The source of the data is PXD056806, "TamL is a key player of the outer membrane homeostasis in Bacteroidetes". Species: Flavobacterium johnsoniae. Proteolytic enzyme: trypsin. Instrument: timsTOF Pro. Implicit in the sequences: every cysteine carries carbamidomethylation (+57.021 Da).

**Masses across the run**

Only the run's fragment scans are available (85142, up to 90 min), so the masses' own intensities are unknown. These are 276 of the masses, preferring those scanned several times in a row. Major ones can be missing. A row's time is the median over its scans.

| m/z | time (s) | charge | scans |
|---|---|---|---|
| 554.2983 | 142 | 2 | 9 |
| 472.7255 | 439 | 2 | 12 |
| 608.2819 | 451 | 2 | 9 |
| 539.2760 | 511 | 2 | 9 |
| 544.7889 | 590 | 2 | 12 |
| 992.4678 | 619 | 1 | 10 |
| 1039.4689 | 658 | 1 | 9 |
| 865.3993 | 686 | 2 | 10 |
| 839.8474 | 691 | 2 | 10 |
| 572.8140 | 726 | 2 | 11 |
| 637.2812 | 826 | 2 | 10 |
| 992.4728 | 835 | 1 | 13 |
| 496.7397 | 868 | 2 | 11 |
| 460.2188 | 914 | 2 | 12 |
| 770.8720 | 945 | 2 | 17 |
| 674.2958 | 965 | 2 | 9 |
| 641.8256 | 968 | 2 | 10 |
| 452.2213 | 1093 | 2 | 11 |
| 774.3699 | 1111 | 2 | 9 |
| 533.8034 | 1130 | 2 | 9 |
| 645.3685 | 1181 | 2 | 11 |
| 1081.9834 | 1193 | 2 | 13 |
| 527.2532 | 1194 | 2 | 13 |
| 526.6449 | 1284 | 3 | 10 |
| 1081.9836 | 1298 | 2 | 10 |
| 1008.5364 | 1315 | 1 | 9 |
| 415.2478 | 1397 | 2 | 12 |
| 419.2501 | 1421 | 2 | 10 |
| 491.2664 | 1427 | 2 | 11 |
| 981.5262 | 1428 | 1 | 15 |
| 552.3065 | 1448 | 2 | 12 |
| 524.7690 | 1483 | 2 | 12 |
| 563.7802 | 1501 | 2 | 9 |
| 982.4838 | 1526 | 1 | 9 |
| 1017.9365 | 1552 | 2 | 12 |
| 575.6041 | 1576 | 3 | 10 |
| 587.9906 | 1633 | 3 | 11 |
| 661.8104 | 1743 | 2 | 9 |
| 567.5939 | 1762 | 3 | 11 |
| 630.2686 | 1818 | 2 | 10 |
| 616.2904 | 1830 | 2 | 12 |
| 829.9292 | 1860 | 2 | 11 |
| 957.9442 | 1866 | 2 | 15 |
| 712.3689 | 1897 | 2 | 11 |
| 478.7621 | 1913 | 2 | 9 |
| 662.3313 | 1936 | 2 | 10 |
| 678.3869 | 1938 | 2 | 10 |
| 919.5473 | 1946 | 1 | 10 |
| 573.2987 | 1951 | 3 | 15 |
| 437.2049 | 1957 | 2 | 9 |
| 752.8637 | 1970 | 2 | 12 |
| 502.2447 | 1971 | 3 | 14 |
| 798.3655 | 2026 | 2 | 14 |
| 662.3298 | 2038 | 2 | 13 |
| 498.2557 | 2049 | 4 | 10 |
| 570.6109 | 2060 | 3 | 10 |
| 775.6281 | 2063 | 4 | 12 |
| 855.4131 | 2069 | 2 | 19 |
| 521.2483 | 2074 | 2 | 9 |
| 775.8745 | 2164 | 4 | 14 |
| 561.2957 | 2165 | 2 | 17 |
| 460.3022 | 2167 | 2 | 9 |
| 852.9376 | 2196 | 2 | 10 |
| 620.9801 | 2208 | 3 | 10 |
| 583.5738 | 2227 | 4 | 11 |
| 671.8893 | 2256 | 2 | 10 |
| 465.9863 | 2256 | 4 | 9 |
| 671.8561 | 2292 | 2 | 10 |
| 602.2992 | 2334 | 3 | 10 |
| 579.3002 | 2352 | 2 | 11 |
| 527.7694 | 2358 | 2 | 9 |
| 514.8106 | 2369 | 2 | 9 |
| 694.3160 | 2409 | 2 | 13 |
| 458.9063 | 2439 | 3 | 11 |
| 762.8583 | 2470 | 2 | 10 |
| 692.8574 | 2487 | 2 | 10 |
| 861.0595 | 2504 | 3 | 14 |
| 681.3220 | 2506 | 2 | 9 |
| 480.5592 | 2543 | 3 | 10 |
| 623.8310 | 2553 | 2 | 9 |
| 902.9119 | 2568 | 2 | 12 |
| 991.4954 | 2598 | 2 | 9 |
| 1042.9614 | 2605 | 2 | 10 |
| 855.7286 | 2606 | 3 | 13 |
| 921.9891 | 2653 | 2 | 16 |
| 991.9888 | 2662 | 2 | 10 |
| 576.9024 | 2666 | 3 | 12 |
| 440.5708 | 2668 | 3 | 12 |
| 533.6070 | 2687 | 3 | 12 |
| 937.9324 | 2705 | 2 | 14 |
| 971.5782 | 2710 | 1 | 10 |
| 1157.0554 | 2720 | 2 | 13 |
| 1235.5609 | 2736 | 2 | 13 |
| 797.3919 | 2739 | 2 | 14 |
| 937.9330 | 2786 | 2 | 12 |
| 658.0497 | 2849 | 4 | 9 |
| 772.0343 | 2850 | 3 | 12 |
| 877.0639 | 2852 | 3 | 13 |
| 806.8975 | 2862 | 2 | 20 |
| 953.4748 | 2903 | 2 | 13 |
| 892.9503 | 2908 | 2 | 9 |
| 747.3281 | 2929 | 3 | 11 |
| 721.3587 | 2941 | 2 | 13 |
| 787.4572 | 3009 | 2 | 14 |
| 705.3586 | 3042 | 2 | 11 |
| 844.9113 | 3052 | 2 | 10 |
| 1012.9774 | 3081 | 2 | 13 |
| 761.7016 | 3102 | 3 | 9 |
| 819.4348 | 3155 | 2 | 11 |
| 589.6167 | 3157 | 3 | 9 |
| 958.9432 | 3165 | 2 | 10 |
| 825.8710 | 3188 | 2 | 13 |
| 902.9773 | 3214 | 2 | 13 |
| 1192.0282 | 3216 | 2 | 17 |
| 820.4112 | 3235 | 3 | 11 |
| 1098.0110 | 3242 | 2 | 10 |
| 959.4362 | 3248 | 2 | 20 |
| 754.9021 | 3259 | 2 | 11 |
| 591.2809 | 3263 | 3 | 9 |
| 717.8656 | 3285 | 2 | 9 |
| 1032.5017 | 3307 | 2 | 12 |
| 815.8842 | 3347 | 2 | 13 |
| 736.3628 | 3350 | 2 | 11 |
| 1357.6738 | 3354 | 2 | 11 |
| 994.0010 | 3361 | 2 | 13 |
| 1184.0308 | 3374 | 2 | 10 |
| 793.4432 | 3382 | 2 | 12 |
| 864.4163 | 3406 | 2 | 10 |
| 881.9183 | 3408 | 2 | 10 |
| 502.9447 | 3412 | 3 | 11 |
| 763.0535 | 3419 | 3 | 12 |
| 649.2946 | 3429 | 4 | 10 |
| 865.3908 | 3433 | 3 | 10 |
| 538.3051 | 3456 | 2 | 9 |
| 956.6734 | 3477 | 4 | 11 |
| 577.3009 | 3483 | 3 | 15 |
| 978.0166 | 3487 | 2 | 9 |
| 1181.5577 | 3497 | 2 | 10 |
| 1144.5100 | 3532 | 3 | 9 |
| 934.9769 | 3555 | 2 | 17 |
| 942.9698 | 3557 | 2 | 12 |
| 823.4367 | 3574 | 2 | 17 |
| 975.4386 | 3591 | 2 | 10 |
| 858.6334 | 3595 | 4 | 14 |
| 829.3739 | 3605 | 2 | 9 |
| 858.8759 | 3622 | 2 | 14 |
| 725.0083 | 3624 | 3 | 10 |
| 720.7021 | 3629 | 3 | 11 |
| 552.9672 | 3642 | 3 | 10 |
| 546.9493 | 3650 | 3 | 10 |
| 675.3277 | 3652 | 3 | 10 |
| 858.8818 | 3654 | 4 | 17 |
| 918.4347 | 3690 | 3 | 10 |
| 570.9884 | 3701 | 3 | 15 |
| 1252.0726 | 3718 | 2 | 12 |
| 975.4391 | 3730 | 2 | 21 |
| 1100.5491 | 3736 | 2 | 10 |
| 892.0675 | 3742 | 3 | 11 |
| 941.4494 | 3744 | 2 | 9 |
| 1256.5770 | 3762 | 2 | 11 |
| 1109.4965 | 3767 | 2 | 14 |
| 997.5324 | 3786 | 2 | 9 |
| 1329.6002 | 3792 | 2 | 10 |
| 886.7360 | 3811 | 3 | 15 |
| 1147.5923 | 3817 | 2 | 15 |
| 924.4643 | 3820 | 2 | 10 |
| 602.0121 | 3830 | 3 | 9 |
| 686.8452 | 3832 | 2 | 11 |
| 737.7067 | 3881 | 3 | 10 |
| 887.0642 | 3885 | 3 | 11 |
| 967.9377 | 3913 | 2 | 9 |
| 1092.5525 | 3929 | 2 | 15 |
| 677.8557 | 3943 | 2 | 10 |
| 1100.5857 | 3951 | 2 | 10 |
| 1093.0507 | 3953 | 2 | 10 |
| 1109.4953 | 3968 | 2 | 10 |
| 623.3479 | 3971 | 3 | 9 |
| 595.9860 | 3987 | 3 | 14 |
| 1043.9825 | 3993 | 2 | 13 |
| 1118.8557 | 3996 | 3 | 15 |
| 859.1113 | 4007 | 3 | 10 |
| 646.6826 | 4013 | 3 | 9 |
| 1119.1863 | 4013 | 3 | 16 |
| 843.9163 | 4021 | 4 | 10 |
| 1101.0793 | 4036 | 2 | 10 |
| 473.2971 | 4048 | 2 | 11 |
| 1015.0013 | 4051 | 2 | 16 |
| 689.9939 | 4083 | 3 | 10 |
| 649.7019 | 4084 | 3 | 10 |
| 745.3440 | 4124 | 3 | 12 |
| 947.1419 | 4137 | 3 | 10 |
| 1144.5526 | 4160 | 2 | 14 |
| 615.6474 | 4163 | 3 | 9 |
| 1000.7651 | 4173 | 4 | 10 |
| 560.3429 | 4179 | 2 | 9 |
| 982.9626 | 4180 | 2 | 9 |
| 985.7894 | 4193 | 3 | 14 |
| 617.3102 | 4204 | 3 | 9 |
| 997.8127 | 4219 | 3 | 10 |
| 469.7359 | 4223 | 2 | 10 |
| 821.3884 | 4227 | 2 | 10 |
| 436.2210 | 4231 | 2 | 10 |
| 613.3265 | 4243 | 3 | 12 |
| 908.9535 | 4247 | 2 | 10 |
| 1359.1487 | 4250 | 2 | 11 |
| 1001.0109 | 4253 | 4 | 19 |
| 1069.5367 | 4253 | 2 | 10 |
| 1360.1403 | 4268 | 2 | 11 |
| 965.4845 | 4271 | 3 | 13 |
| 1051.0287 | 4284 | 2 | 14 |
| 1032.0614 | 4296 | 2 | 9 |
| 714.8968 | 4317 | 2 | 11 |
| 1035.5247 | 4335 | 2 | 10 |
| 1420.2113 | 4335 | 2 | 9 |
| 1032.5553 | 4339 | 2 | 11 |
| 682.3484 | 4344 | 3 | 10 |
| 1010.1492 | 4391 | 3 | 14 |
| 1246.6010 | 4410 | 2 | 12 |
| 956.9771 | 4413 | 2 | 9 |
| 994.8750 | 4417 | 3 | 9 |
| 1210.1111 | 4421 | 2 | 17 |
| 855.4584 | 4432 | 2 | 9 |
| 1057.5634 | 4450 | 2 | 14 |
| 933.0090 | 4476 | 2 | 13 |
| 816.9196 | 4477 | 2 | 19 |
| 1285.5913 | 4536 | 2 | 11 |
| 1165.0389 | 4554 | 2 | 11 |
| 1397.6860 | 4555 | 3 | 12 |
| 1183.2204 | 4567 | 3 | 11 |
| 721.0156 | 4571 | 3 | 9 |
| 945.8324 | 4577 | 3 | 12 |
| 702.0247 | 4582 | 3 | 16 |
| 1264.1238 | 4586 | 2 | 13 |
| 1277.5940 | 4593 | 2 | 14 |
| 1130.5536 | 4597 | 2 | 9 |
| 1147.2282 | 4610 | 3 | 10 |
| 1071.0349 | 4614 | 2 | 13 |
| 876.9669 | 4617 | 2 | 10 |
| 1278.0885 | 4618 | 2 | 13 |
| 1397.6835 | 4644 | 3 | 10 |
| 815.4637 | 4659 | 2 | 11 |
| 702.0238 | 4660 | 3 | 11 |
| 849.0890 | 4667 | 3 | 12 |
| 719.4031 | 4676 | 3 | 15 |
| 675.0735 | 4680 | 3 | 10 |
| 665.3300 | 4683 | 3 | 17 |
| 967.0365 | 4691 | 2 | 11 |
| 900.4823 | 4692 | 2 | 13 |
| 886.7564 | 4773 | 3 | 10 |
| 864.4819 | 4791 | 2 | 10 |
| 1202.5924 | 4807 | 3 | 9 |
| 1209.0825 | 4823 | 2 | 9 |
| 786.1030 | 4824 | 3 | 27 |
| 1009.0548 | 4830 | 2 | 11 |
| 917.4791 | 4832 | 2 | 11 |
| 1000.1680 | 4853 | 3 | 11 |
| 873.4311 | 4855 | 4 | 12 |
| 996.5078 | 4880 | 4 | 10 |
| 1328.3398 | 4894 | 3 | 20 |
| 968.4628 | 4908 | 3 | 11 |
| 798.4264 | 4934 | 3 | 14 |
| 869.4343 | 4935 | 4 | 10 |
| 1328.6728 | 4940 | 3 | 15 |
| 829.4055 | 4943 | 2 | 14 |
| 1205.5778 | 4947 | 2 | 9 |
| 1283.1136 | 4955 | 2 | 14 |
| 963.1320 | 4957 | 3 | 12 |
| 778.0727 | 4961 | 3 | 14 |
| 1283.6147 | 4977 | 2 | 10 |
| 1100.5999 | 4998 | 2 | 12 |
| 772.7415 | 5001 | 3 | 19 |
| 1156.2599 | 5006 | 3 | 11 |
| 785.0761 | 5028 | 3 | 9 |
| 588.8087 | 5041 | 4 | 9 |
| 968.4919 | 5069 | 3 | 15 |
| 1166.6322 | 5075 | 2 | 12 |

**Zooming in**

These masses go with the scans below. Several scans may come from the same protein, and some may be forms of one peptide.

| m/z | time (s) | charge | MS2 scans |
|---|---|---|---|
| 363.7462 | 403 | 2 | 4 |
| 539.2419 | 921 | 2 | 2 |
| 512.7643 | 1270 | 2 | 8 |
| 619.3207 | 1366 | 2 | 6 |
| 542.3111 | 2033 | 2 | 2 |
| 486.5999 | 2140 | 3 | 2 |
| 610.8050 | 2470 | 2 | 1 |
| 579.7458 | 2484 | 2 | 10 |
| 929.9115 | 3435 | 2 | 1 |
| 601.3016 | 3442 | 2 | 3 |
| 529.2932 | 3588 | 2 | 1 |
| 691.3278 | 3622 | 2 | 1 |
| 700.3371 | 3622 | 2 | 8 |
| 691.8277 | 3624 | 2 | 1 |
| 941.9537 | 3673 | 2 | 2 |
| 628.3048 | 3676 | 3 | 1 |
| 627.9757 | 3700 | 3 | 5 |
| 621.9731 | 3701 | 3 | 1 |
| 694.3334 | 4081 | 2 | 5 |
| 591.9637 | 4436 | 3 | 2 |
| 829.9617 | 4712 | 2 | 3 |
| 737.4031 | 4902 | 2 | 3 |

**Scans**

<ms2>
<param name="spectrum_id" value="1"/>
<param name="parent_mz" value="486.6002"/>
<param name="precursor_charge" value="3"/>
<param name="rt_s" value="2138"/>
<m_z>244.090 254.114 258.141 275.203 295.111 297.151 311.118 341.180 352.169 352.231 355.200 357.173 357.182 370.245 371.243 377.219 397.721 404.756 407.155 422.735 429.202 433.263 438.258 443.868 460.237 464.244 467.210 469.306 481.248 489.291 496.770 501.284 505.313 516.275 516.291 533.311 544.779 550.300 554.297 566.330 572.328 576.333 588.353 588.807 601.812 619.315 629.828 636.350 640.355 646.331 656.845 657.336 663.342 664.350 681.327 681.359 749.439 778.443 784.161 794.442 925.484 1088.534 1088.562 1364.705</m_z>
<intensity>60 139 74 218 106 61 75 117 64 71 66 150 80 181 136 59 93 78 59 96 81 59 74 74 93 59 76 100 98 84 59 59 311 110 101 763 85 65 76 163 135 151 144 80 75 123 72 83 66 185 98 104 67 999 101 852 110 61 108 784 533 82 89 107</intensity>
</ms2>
Proposed peptides: {"KAGLYMIDQYKK": "99%"}
From: Peptidase family M28 (SAMN05444388_102191, A0A1M5IP66)
Peak assignments: 275.203 y2+ | 566.330 y4+ | 681.359 y5+ | 341.180 y5++ | 794.442 y6+ | 397.721 y6++ | 925.484 y7+ | 1088.534 y8+ | 544.779 y8++ | 629.828 y10++ | 370.245 b4+ | 533.311 b5+ | 664.350 b6+ | 663.342 y5-H2O+ | 656.845 y11-NH3++ | 352.231 b4-H2O+ | 516.275 b5-NH3+ | 646.331 b6-H2O+ | 505.313 a5+ | 636.350 a6+ | 295.111 int YM | 407.155 int DQY

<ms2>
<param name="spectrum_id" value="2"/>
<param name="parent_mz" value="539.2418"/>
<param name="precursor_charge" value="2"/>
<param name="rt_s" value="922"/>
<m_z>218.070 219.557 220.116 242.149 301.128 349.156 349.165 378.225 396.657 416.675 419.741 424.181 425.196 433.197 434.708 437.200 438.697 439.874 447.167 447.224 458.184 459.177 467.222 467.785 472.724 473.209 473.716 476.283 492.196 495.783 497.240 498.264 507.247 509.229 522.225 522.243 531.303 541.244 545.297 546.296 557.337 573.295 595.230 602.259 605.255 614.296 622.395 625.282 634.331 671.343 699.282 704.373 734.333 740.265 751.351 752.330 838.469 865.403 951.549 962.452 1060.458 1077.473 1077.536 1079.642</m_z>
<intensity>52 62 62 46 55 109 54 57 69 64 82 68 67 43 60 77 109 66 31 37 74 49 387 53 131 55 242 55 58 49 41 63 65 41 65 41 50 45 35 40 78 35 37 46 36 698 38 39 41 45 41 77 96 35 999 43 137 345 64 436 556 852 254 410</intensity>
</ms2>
Proposed peptides: {"DPNHFYER": "99%"}
From: Peptidase family M28 (SAMN05444388_102191, A0A1M5IP66)
Peak assignments: 467.222 y3+ | 614.296 y4+ | 751.351 y5+ | 865.403 y6+ | 433.197 y6++ | 962.452 y7+ | 734.333 y5-NH3+ | 472.724 y7-H2O++ | 473.209 y7-NH3++ | 447.167 b4-NH3+ | 1077.473 prec+ | 349.165 int PNH

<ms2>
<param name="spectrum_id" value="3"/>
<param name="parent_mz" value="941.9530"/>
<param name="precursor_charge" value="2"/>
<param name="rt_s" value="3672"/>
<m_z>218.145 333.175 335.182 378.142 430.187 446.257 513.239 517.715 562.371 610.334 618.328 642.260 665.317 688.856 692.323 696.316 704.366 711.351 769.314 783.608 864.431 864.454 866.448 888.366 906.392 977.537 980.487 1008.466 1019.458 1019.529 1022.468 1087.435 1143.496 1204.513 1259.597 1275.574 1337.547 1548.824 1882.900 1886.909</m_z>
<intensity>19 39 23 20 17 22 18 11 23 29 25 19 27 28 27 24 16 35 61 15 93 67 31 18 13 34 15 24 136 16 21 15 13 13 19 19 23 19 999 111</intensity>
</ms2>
Proposed peptides: unassigned

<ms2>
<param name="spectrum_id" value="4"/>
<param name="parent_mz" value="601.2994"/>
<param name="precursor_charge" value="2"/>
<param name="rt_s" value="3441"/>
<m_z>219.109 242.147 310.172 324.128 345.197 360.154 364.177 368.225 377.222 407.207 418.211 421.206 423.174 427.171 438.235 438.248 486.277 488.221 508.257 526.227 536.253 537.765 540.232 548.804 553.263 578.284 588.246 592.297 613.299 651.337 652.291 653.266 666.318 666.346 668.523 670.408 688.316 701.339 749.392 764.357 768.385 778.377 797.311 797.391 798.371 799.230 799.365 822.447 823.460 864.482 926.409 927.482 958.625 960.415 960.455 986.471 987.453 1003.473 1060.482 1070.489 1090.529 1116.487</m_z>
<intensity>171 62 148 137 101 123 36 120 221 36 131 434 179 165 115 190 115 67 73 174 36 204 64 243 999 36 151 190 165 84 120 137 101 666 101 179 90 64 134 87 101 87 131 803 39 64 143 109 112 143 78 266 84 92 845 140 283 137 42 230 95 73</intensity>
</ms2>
Proposed peptides: {"AGLYMIDQYK": "99%"}
From: Peptidase family M28 (SAMN05444388_102191, A0A1M5IP66)
Peak assignments: 310.172 y2+ | 438.235 y3+ | 553.263 y4+ | 666.346 y5+ | 797.391 y6+ | 960.455 y7+ | 242.147 b3+ | 536.253 b5+ | 764.357 b7+ | 421.206 y3-NH3+ | 508.257 a5+ | 592.297 prec-H2O++ | 488.221 int MIDQ

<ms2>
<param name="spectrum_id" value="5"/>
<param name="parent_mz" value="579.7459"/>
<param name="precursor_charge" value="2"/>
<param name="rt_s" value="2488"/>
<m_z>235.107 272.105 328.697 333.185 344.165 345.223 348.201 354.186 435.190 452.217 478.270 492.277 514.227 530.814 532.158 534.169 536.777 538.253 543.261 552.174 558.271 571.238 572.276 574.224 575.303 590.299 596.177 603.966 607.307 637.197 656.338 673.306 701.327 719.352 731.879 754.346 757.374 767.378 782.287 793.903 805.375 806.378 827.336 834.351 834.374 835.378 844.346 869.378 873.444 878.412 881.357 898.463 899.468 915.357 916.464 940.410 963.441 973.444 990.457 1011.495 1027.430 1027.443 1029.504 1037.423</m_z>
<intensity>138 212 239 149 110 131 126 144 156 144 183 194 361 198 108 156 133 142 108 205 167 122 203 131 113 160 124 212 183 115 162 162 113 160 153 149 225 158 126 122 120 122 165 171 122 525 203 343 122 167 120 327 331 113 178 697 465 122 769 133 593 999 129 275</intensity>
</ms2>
Proposed peptides: {"MSADM[Oxidation]ESIMK": "99%"}
From: RagB/SusD domain protein (Fjoh_4558, A5FB66)
Peak assignments: 478.270 y4+ | 607.307 y5+ | 754.346 y6+ | 869.378 y7+ | 435.190 y7++ | 940.410 y8+ | 1027.443 y9+ | 514.227 y9++ | 552.174 b5+ | 805.375 y7-CH4SO+ | 963.441 y9-CH4SO+ | 272.105 b3-H2O+ | 534.169 b5-H2O+ | 571.238 prec-NH3++ | 806.378 y7-CH4SO+ isotope

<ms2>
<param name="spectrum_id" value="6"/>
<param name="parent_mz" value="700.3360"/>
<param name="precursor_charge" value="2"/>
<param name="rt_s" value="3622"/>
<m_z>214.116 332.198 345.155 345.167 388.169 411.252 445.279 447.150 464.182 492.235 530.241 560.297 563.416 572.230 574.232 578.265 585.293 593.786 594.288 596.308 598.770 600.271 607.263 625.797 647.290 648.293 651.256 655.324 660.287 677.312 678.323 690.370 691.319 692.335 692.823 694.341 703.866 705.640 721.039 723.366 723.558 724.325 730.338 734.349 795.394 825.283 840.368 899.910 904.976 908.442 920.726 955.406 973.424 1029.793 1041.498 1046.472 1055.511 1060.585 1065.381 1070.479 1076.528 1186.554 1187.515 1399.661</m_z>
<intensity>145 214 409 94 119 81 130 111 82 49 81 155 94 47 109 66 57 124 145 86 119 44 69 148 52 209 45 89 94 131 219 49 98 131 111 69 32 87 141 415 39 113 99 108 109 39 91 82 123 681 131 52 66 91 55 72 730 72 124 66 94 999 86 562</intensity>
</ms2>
Proposed peptides: {"NVMFNAYDIANK": "99%"}
From: RagB/SusD domain protein (Fjoh_4558, A5FB66)
Peak assignments: 332.198 y3+ | 445.279 y4+ | 560.297 y5+ | 723.366 y6+ | 908.442 y8+ | 1055.511 y9+ | 1186.554 y10+ | 593.786 y10++ | 214.116 b2+ | 345.155 b3+ | 492.235 b4+ | 677.312 b6+ | 840.368 b7+ | 955.406 b8+ | 660.287 b6-NH3+ | 691.319 prec-H2O++ | 1399.661 prec+ | 594.288 y10++ isotope

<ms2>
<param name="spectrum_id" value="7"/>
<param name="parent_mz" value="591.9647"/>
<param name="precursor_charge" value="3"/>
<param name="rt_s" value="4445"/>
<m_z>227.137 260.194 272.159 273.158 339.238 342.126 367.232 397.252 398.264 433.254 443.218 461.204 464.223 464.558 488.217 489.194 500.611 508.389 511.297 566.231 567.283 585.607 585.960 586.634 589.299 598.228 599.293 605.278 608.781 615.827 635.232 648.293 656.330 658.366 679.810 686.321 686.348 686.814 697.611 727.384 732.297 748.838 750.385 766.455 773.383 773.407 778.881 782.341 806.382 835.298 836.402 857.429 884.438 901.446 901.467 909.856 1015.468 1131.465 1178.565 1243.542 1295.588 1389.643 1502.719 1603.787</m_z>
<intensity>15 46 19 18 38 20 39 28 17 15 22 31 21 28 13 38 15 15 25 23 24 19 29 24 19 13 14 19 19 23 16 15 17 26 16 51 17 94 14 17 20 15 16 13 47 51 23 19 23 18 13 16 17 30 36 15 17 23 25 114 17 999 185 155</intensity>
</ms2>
Proposed peptides: {"GITLPDFEQDFNHIK": "99%"}
From: RagB/SusD domain protein (Fjoh_4558, A5FB66)
Peak assignments: 260.194 y2+ | 397.252 y3+ | 511.297 y4+ | 658.366 y5+ | 773.383 y6+ | 901.446 y7+ | 1389.643 y11+ | 1502.719 y12+ | 1603.787 y13+ | 272.159 b3+ | 884.438 y7-NH3+ | 686.321 y11-H2O++ | 686.814 y11-NH3++ | 367.232 b4-H2O+ | 748.838 b13-H2O++ | 585.960 prec-H2O+++ | 489.194 int PDFE

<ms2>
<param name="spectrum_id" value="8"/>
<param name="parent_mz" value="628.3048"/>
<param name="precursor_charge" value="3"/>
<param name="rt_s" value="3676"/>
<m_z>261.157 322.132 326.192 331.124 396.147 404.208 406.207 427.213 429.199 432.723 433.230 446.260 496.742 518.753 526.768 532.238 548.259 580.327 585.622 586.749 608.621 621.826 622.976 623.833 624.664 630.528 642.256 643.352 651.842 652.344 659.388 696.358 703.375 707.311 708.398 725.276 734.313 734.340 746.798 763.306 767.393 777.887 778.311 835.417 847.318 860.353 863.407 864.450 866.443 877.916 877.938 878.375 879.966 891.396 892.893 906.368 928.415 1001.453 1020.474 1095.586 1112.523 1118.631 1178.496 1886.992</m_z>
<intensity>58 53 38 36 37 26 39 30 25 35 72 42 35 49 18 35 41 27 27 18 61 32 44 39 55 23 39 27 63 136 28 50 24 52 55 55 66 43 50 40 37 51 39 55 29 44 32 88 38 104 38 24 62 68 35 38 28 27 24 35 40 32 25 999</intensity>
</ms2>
Proposed peptides: {"GASDFYQHIPASYLN[Deamidated]AK": "80%"}
From: Peptidase family M28 (SAMN05444388_102191, A0A1M5IP66), if the peptide is right
Peak assignments: 446.260 y4+ | 696.358 y6+ | 767.393 y7+ | 864.450 y8+ | 432.723 y8++ | 621.826 y11++ | 877.916 y15++ | 331.124 b4+ | 906.368 b8+ | 1001.453 b9-H2O+ | 878.375 a8+

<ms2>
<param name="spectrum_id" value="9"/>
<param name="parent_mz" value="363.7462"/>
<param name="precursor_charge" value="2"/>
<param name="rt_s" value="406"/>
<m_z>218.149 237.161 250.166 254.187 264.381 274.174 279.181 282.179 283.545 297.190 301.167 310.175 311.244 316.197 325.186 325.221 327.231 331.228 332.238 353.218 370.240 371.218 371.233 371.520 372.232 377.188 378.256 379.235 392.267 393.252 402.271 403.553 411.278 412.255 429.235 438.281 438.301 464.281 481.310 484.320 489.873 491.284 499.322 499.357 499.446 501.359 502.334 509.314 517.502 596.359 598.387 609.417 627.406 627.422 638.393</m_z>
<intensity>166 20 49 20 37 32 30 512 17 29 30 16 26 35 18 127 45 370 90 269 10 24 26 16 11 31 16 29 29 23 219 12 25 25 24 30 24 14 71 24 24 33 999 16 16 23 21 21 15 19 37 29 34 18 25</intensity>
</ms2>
Proposed peptides: {"VKPALAK": "45%"}
From: RagB/SusD domain protein (Fjoh_4558, A5FB66), if the peptide is right
Peak assignments: 218.149 y2+ | 331.228 y3+ | 402.271 y4+ | 499.322 y5+ | 250.166 y5++ | 627.422 y6+ | 325.221 b3+ | 378.256 b4-H2O+ | 379.235 b4-NH3+ | 282.179 b6-NH3++ | 297.190 int KPA | 353.218 int PALA

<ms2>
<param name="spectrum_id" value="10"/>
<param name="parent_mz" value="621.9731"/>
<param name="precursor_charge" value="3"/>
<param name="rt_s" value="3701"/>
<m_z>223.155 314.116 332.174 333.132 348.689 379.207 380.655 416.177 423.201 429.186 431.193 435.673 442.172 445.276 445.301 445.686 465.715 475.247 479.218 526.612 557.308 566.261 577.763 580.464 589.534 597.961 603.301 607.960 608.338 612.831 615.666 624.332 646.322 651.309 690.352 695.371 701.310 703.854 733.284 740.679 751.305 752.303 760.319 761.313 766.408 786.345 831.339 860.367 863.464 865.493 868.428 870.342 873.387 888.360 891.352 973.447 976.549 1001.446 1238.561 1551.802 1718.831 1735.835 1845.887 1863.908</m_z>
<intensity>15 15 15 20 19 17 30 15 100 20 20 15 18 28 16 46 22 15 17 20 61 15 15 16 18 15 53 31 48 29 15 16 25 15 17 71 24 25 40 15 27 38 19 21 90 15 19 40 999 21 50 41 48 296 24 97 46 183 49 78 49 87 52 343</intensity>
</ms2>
Proposed peptides: {"GAS[Dehydrated]DFYQHIPASYLNAK": "50%", "GASD[Dehydrated]FYQHIPASYLNAK": "35%"}
The site of the modification is ambiguous.
From: Peptidase family M28 (SAMN05444388_102191, A0A1M5IP66)
Peak assignments (first sequence): 445.276 y4+ | 608.338 y5+ | 695.371 y6+ | 766.408 y7+ | 863.464 y8+ | 976.549 y9+ | 557.308 y10++ | 1551.802 y13+ | 1735.835 y15+ | 868.428 y15++ | 751.305 b7+ | 888.360 b8+ | 1001.446 b9+ | 612.831 y11-NH3++ | 1718.831 y15-NH3+ | 442.172 b5-H2O+ | 733.284 b7-H2O+ | 870.342 b8-H2O+ | 435.673 b8-H2O++ | 1238.561 b12-H2O+ | 701.310 b13-H2O++ | 860.367 a8+ | 973.447 a9+ | 1863.908 prec+ | 379.207 int QHI | 429.186 int YQH | 646.322 int PASYLN

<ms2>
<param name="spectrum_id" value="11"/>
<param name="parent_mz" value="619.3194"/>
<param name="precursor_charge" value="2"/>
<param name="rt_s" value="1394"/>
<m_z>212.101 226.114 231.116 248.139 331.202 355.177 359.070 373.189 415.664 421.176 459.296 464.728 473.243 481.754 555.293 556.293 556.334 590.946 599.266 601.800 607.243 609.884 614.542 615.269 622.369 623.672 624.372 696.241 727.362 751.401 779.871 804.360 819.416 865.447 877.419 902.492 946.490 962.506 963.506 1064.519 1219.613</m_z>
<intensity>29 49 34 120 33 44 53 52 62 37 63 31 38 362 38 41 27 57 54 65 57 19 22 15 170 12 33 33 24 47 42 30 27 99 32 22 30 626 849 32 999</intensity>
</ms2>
Proposed peptides: {"QFPNEYKGVR": "99%"}
From: RagB/SusD domain protein (Fjoh_4558, A5FB66)
Peak assignments: 459.296 y4+ | 622.369 y5+ | 751.401 y6+ | 865.447 y7+ | 962.506 y8+ | 481.754 y8++ | 555.293 y9++ | 373.189 b3+ | 473.243 y8-NH3++ | 355.177 b3-H2O+ | 248.139 a2+

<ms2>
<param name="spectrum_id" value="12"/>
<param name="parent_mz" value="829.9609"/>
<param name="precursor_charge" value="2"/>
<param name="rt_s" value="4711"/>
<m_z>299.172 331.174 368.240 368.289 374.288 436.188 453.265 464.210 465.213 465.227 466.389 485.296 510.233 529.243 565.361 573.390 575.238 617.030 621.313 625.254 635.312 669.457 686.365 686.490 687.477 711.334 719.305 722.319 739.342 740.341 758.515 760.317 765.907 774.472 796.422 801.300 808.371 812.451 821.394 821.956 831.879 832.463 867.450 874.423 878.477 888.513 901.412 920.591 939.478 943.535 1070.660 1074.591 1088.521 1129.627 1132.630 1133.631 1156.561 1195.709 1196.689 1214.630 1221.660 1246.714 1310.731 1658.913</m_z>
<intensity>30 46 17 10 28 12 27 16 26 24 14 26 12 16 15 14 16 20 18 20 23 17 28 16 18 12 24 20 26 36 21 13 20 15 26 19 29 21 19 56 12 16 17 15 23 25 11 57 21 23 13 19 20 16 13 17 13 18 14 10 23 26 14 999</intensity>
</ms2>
Proposed peptides: {"GKYDQFYALSLILK": "90%"}
From: RagB/SusD domain protein (Fjoh_4558, A5FB66)
Peak assignments: 573.390 y5+ | 686.490 y6+ | 920.591 y8+ | 1195.709 y10+ | 1310.731 y11+ | 464.210 b4+ | 739.342 b6+ | 669.457 y6-NH3+ | 331.174 b3-H2O+ | 575.238 b5-NH3+ | 722.319 b6-NH3+ | 635.312 b11-NH3++ | 1658.913 prec+

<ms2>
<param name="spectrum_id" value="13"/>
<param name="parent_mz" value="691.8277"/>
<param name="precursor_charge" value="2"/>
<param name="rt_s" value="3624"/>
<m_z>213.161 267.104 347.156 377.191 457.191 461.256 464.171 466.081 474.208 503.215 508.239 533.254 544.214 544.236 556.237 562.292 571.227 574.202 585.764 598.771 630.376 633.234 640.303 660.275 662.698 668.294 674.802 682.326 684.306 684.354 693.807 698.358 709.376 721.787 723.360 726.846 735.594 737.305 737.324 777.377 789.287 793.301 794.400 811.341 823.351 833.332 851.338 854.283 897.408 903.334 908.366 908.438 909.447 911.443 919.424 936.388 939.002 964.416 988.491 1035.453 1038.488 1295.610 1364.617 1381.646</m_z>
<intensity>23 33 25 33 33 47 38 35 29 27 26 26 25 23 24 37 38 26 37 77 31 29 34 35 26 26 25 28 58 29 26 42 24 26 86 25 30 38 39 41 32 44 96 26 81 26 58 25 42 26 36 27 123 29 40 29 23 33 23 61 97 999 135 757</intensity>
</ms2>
Proposed peptides: {"N[Ammonia-loss]VMFNAYDIANK": "25%", "NVMFN[Ammonia-loss]AYDIANK": "10%"}
The site of the modification is ambiguous.
From: RagB/SusD domain protein (Fjoh_4558, A5FB66), if the peptide is right
Peak assignments (first sequence): 723.360 y6+ | 794.400 y7+ | 908.438 y8+ | 660.275 b6+ | 777.377 y7-NH3+ | 1038.488 y9-NH3+ | 457.191 b4-H2O+ | 571.227 b5-H2O+

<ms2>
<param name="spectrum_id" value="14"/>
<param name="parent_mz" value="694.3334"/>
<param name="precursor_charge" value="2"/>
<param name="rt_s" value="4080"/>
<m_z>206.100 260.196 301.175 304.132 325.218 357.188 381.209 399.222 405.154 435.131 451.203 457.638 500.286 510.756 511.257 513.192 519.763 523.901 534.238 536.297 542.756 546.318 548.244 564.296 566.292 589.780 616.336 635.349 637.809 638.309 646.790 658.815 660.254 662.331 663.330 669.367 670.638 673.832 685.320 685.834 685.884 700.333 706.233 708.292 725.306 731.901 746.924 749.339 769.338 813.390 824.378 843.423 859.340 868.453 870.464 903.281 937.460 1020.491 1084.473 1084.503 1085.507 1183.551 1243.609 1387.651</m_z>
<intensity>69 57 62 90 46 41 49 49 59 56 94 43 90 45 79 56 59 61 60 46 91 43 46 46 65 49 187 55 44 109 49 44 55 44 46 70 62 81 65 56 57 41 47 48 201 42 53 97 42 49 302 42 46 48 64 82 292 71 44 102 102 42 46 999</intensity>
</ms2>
Proposed peptides: {"FGVM[Oxidation]LVNDDSFK": "99%"}
From: RagB/SusD domain protein (Fjoh_4558, A5FB66)
Peak assignments: 381.209 y3+ | 725.306 y6+ | 824.378 y7+ | 937.460 y8+ | 1084.503 y9+ | 542.756 y9++ | 1183.551 y10+ | 451.203 b4+ | 564.296 b5+ | 708.292 y6-NH3+ | 510.756 y9-CH4SO++ | 534.238 y9-NH3++ | 500.286 b5-CH4SO+ | 662.331 prec-CH4SO++ | 685.320 prec-H2O++ | 1387.651 prec+ | 304.132 int GVM[Oxidation] | 1085.507 y9+ isotope

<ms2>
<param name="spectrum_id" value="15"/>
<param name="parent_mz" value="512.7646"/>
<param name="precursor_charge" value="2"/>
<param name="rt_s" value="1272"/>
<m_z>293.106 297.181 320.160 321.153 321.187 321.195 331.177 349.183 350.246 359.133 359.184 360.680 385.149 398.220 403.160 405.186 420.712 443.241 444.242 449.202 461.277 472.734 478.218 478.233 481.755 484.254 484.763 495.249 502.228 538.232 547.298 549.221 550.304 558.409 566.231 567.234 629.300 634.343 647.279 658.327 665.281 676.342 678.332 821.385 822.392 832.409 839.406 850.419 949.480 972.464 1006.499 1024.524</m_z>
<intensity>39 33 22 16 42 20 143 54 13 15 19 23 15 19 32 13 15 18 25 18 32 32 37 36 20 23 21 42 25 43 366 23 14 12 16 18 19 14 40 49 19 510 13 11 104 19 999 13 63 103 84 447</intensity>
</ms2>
Proposed peptides: {"GKYESWVR": "99%"}
From: RagB/SusD domain protein (Fjoh_4558, A5FB66)
Peak assignments: 547.298 y4+ | 676.342 y5+ | 839.406 y6+ | 484.254 y7++ | 349.183 b3+ | 478.233 b4+ | 850.419 b7+ | 443.241 y3-NH3+ | 658.327 y5-H2O+ | 821.385 y6-H2O+ | 822.392 y6-NH3+ | 949.480 y7-H2O+ | 331.177 b3-H2O+ | 832.409 b7-H2O+ | 321.195 a3+ | 1024.524 prec+ | 385.149 int ESW-H2O | 403.160 int ESW | 502.228 int ESWV

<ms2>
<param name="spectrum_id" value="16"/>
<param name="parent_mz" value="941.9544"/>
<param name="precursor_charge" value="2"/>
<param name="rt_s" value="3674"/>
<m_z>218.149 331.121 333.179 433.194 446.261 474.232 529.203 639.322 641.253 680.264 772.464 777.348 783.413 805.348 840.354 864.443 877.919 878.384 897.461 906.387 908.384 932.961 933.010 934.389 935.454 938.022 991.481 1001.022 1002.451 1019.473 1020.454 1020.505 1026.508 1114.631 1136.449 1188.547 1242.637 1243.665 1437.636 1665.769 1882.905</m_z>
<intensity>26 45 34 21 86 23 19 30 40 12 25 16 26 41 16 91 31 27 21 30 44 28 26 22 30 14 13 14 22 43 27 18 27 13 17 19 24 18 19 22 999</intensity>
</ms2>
Proposed peptides: {"GASDFYQHIPASYLN[Deamidated]AK": "75%"}
From: Peptidase family M28 (SAMN05444388_102191, A0A1M5IP66), if the peptide is right
Peak assignments: 218.149 y2+ | 333.179 y3+ | 446.261 y4+ | 864.443 y8+ | 1242.637 y11+ | 877.919 y15++ | 331.121 b4+ | 641.253 b6+ | 906.387 b8+ | 1019.473 b9+ | 1437.636 b13+ | 1665.769 b15+ | 1002.451 b9-NH3+ | 932.961 prec-H2O++

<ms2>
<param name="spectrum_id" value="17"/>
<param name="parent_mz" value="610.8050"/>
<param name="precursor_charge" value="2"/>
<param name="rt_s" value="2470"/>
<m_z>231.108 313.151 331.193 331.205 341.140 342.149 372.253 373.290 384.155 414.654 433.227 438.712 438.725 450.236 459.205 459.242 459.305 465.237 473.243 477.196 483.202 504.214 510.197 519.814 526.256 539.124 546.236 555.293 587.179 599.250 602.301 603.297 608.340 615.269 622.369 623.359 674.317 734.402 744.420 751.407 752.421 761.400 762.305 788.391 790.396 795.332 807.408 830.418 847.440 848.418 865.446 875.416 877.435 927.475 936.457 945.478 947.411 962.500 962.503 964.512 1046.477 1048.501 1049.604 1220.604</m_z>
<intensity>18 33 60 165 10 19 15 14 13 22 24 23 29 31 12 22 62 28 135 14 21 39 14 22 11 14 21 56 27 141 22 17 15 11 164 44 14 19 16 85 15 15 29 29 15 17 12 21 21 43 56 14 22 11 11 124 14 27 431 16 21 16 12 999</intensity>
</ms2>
Relative to scan 11, this peptide measures about 17.03 Da lighter. Shared peaks include scan 11's y4+, y5+, y6+, y7+, y8+ and y9++.
Proposed peptides: {"[Gln->pyro-Glu]-QFPNEYKGVR": "99%"}
From: RagB/SusD domain protein (Fjoh_4558, A5FB66)
Peak assignments: 331.205 y3+ | 459.305 y4+ | 622.369 y5+ | 751.407 y6+ | 865.446 y7+ | 433.227 y7++ | 962.503 y8+ | 555.293 y9++ | 599.250 b5+ | 762.305 b6+ | 947.411 b8+ | 1046.477 b9+ | 847.440 y7-H2O+ | 848.418 y7-NH3+ | 945.478 y8-NH3+ | 473.243 y8-NH3++ | 231.108 a2+ | 602.301 prec-NH3++ | 1220.604 prec+

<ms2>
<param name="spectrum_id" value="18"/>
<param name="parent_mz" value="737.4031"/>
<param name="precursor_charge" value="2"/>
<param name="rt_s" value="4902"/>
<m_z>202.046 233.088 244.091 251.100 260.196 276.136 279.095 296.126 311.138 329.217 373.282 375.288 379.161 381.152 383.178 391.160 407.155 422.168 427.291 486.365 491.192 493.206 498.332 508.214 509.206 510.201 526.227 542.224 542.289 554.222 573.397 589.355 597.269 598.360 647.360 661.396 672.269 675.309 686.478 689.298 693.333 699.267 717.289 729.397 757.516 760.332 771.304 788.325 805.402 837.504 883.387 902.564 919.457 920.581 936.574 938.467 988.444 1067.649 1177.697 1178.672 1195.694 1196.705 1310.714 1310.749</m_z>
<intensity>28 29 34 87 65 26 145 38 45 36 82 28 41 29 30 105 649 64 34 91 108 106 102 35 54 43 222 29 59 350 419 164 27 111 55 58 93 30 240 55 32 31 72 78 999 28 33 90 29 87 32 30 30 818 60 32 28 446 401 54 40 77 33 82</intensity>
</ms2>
Compared with scan 12, the neutral mass is about 185.12 Da lighter. Shared peaks include scan 12's y5+, y6+, y8+, y10+ and y11+. Shifted by that mass: that scan's b4+ to 279.095 (b2+ here), b6+ to 554.222 (b4+ here).
Proposed peptides: {"YDQFYALSLILK": "99%"}
From: RagB/SusD domain protein (Fjoh_4558, A5FB66)
Peak assignments: 260.196 y2+ | 373.282 y3+ | 486.365 y4+ | 573.397 y5+ | 686.478 y6+ | 757.516 y7+ | 920.581 y8+ | 1067.649 y9+ | 1195.694 y10+ | 598.360 y10++ | 1310.749 y11+ | 279.095 b2+ | 407.155 b3+ | 554.222 b4+ | 717.289 b5+ | 788.325 b6+ | 988.444 b8+ | 902.564 y8-H2O+ | 1177.697 y10-H2O+ | 1178.672 y10-NH3+ | 589.355 y10-H2O++ | 647.360 y11-NH3++ | 699.267 b5-H2O+ | 771.304 b6-NH3+ | 883.387 b7-H2O+ | 251.100 a2+ | 379.161 a3+ | 526.227 a4+ | 760.332 a6+ | 244.091 int DQ | 276.136 int QF | 311.138 int FY | 391.160 int DQF | 427.291 int LSLI

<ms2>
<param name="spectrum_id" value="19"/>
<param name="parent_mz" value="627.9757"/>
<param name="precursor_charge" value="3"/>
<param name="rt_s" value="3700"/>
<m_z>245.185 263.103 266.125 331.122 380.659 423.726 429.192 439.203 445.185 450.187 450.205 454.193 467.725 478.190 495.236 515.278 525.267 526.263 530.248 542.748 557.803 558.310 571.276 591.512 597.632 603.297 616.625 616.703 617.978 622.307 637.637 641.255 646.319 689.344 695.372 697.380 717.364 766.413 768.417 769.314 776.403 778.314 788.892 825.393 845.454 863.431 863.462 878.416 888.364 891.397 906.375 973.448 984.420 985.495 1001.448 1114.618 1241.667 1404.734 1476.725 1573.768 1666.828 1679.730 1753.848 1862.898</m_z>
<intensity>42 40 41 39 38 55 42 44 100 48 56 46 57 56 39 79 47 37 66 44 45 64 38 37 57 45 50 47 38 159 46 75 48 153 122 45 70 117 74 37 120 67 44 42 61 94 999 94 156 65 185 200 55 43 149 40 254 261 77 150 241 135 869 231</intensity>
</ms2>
Proposed peptides: {"GASDFYQHIPASYLNAK": "99%"}
From: Peptidase family M28 (SAMN05444388_102191, A0A1M5IP66)
Peak assignments: 695.372 y6+ | 766.413 y7+ | 863.462 y8+ | 1241.667 y11+ | 1404.734 y12+ | 776.403 y13++ | 1666.828 y14+ | 1753.848 y15+ | 331.122 b4+ | 478.190 b5+ | 641.255 b6+ | 769.314 b7+ | 906.375 b8+ | 845.454 y8-H2O+ | 423.726 y8-NH3++ | 825.393 y14-NH3++ | 888.364 b8-H2O+ | 445.185 b8-NH3++ | 1001.448 b9-H2O+ | 622.307 prec-NH3+++ | 263.103 int DF | 266.125 int QH | 646.319 int PASYLN

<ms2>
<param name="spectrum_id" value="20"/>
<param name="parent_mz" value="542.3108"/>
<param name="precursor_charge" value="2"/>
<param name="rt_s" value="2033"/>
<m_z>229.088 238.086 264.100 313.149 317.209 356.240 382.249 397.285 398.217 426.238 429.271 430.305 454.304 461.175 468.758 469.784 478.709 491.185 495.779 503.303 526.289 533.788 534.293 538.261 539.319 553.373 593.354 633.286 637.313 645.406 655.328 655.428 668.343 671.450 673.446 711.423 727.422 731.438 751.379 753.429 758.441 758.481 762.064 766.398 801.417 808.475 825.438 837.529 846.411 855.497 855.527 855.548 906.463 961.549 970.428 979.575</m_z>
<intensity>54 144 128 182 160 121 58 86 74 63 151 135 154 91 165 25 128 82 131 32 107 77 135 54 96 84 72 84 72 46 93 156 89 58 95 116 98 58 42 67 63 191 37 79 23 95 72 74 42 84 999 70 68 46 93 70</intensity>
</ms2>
Proposed peptides: {"NNPSQILVAK": "90%"}
From: PD-(D/E)XK endonuclease-like domain-containing protein (Fjoh_0696, A5FM38)
Peak assignments: 430.305 y4+ | 671.450 y6+ | 758.481 y7+ | 855.527 y8+ | 837.529 y8-H2O+ | 533.788 prec-NH3++ | 313.149 int PSQ | 454.304 int QILV | 539.319 int PSQIL

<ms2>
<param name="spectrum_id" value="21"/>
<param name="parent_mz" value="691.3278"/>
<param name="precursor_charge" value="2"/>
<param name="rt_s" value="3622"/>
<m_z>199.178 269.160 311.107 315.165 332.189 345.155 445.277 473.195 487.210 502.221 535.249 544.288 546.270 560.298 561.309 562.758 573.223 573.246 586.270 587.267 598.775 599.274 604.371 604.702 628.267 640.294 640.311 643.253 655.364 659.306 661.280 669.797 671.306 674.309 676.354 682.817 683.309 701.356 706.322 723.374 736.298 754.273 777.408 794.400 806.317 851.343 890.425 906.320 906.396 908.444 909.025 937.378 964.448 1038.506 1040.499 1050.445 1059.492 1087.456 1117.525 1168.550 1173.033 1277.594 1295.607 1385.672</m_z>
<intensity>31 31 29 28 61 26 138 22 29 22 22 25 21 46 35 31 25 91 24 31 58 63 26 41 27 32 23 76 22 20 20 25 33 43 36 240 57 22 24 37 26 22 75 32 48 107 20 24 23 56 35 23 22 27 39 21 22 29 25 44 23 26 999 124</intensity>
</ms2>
Proposed peptides: no reliable match

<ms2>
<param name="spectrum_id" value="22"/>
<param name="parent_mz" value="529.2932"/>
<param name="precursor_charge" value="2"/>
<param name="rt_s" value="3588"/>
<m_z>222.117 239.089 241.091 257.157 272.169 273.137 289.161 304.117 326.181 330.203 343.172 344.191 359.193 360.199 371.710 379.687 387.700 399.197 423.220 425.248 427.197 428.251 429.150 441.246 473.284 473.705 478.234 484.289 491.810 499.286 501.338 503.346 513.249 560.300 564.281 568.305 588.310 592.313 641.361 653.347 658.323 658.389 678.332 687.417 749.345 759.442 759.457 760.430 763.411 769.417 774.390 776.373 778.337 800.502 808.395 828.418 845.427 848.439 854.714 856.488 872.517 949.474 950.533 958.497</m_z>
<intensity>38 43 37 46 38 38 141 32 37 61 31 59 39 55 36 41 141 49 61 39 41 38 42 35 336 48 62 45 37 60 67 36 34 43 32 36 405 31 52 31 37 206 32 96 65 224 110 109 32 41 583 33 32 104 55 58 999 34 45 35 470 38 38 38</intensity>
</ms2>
Proposed peptides: {"VLAWDLANR": "99%"}
From: Peptidase family M28 (SAMN05444388_102191, A0A1M5IP66)
Peak assignments: 289.161 y2+ | 360.199 y3+ | 473.284 y4+ | 588.310 y5+ | 774.390 y6+ | 387.700 y6++ | 845.427 y7+ | 423.220 y7++ | 958.497 y8+ | 769.417 b7+ | 343.172 y3-NH3+

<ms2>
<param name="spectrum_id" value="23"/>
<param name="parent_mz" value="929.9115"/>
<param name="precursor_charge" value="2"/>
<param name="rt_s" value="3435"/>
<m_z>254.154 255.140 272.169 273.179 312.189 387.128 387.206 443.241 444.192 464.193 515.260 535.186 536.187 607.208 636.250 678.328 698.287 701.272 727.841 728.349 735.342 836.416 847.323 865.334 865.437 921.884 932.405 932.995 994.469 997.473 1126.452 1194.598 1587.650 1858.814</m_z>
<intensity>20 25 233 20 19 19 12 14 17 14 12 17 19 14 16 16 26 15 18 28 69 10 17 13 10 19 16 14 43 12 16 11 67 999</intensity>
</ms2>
Proposed peptides: {"MSADMESIMKGYQDPR": "99%"}
From: RagB/SusD domain protein (Fjoh_4558, A5FB66)
Peak assignments: 272.169 y2+ | 387.206 y3+ | 515.260 y4+ | 678.328 y5+ | 735.342 y6+ | 994.469 y8+ | 1194.598 y10+ | 727.841 y12++ | 536.187 b5+ | 865.334 b8+ | 1587.650 b14+ | 387.128 b4-H2O+ | 847.323 b8-H2O+ | 1858.814 prec+ | 728.349 y12++ isotope

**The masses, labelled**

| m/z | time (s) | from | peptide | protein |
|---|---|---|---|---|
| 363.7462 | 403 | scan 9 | VKPALAK (only a guess) | RagB/SusD domain protein (A5FB66), if the peptide is right |
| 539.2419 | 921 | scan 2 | DPNHFYER | Peptidase family M28 (A0A1M5IP66) |
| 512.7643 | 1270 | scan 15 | GKYESWVR | RagB/SusD domain protein (A5FB66) |
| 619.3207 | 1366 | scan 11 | QFPNEYKGVR | RagB/SusD domain protein (A5FB66) |
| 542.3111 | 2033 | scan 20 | NNPSQILVAK | PD-(D/E)XK endonuclease-like domain-containing protein (A5FM38) |
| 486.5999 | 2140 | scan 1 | KAGLYMIDQYKK | Peptidase family M28 (A0A1M5IP66) |
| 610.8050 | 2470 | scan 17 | [Gln->pyro-Glu]-QFPNEYKGVR | RagB/SusD domain protein (A5FB66) |
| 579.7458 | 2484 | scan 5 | MSADM[Oxidation]ESIMK | RagB/SusD domain protein (A5FB66) |
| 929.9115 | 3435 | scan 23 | MSADMESIMKGYQDPR | RagB/SusD domain protein (A5FB66) |
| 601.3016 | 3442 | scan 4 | AGLYMIDQYK | Peptidase family M28 (A0A1M5IP66) |
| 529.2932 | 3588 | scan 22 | VLAWDLANR | Peptidase family M28 (A0A1M5IP66) |
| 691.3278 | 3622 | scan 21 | unassigned | - |
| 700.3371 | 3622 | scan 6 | NVMFNAYDIANK | RagB/SusD domain protein (A5FB66) |
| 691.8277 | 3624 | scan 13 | N[Ammonia-loss]VMFNAYDIANK (only a guess) | RagB/SusD domain protein (A5FB66), if the peptide is right |
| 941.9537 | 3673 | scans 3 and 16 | GASDFYQHIPASYLN[Deamidated]AK (uncertain) | Peptidase family M28 (A0A1M5IP66), if the peptide is right |
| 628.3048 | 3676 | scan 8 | GASDFYQHIPASYLN[Deamidated]AK (uncertain) | Peptidase family M28 (A0A1M5IP66), if the peptide is right |
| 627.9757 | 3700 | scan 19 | GASDFYQHIPASYLNAK | Peptidase family M28 (A0A1M5IP66) |
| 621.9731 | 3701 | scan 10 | GAS[Dehydrated]DFYQHIPASYLNAK (site uncertain) | Peptidase family M28 (A0A1M5IP66) |
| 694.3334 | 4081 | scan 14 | FGVM[Oxidation]LVNDDSFK | RagB/SusD domain protein (A5FB66) |
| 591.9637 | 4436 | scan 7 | GITLPDFEQDFNHIK | RagB/SusD domain protein (A5FB66) |
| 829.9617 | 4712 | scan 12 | GKYDQFYALSLILK | RagB/SusD domain protein (A5FB66) |
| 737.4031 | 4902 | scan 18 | YDQFYALSLILK | RagB/SusD domain protein (A5FB66) |

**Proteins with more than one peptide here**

- Scans 1, 2, 4, 10, 19 and 22: 5 peptides of Peptidase family M28 (SAMN05444388_102191, A0A1M5IP66). These scans cover residues 67-78, 86-102, 267-274 and 322-330 of its 341 residues. Scans 8 and 16 may belong here too.
- Scans 5, 6, 7, 11, 12, 14, 15, 17, 18 and 23: 9 peptides of RagB/SusD domain protein (Fjoh_4558, A5FB66). These scans cover residues 34-48, 114-125, 128-141, 212-219, 252-263, 285-300 and 310-319 of its 526 residues. Scans 9 and 13 may belong here too.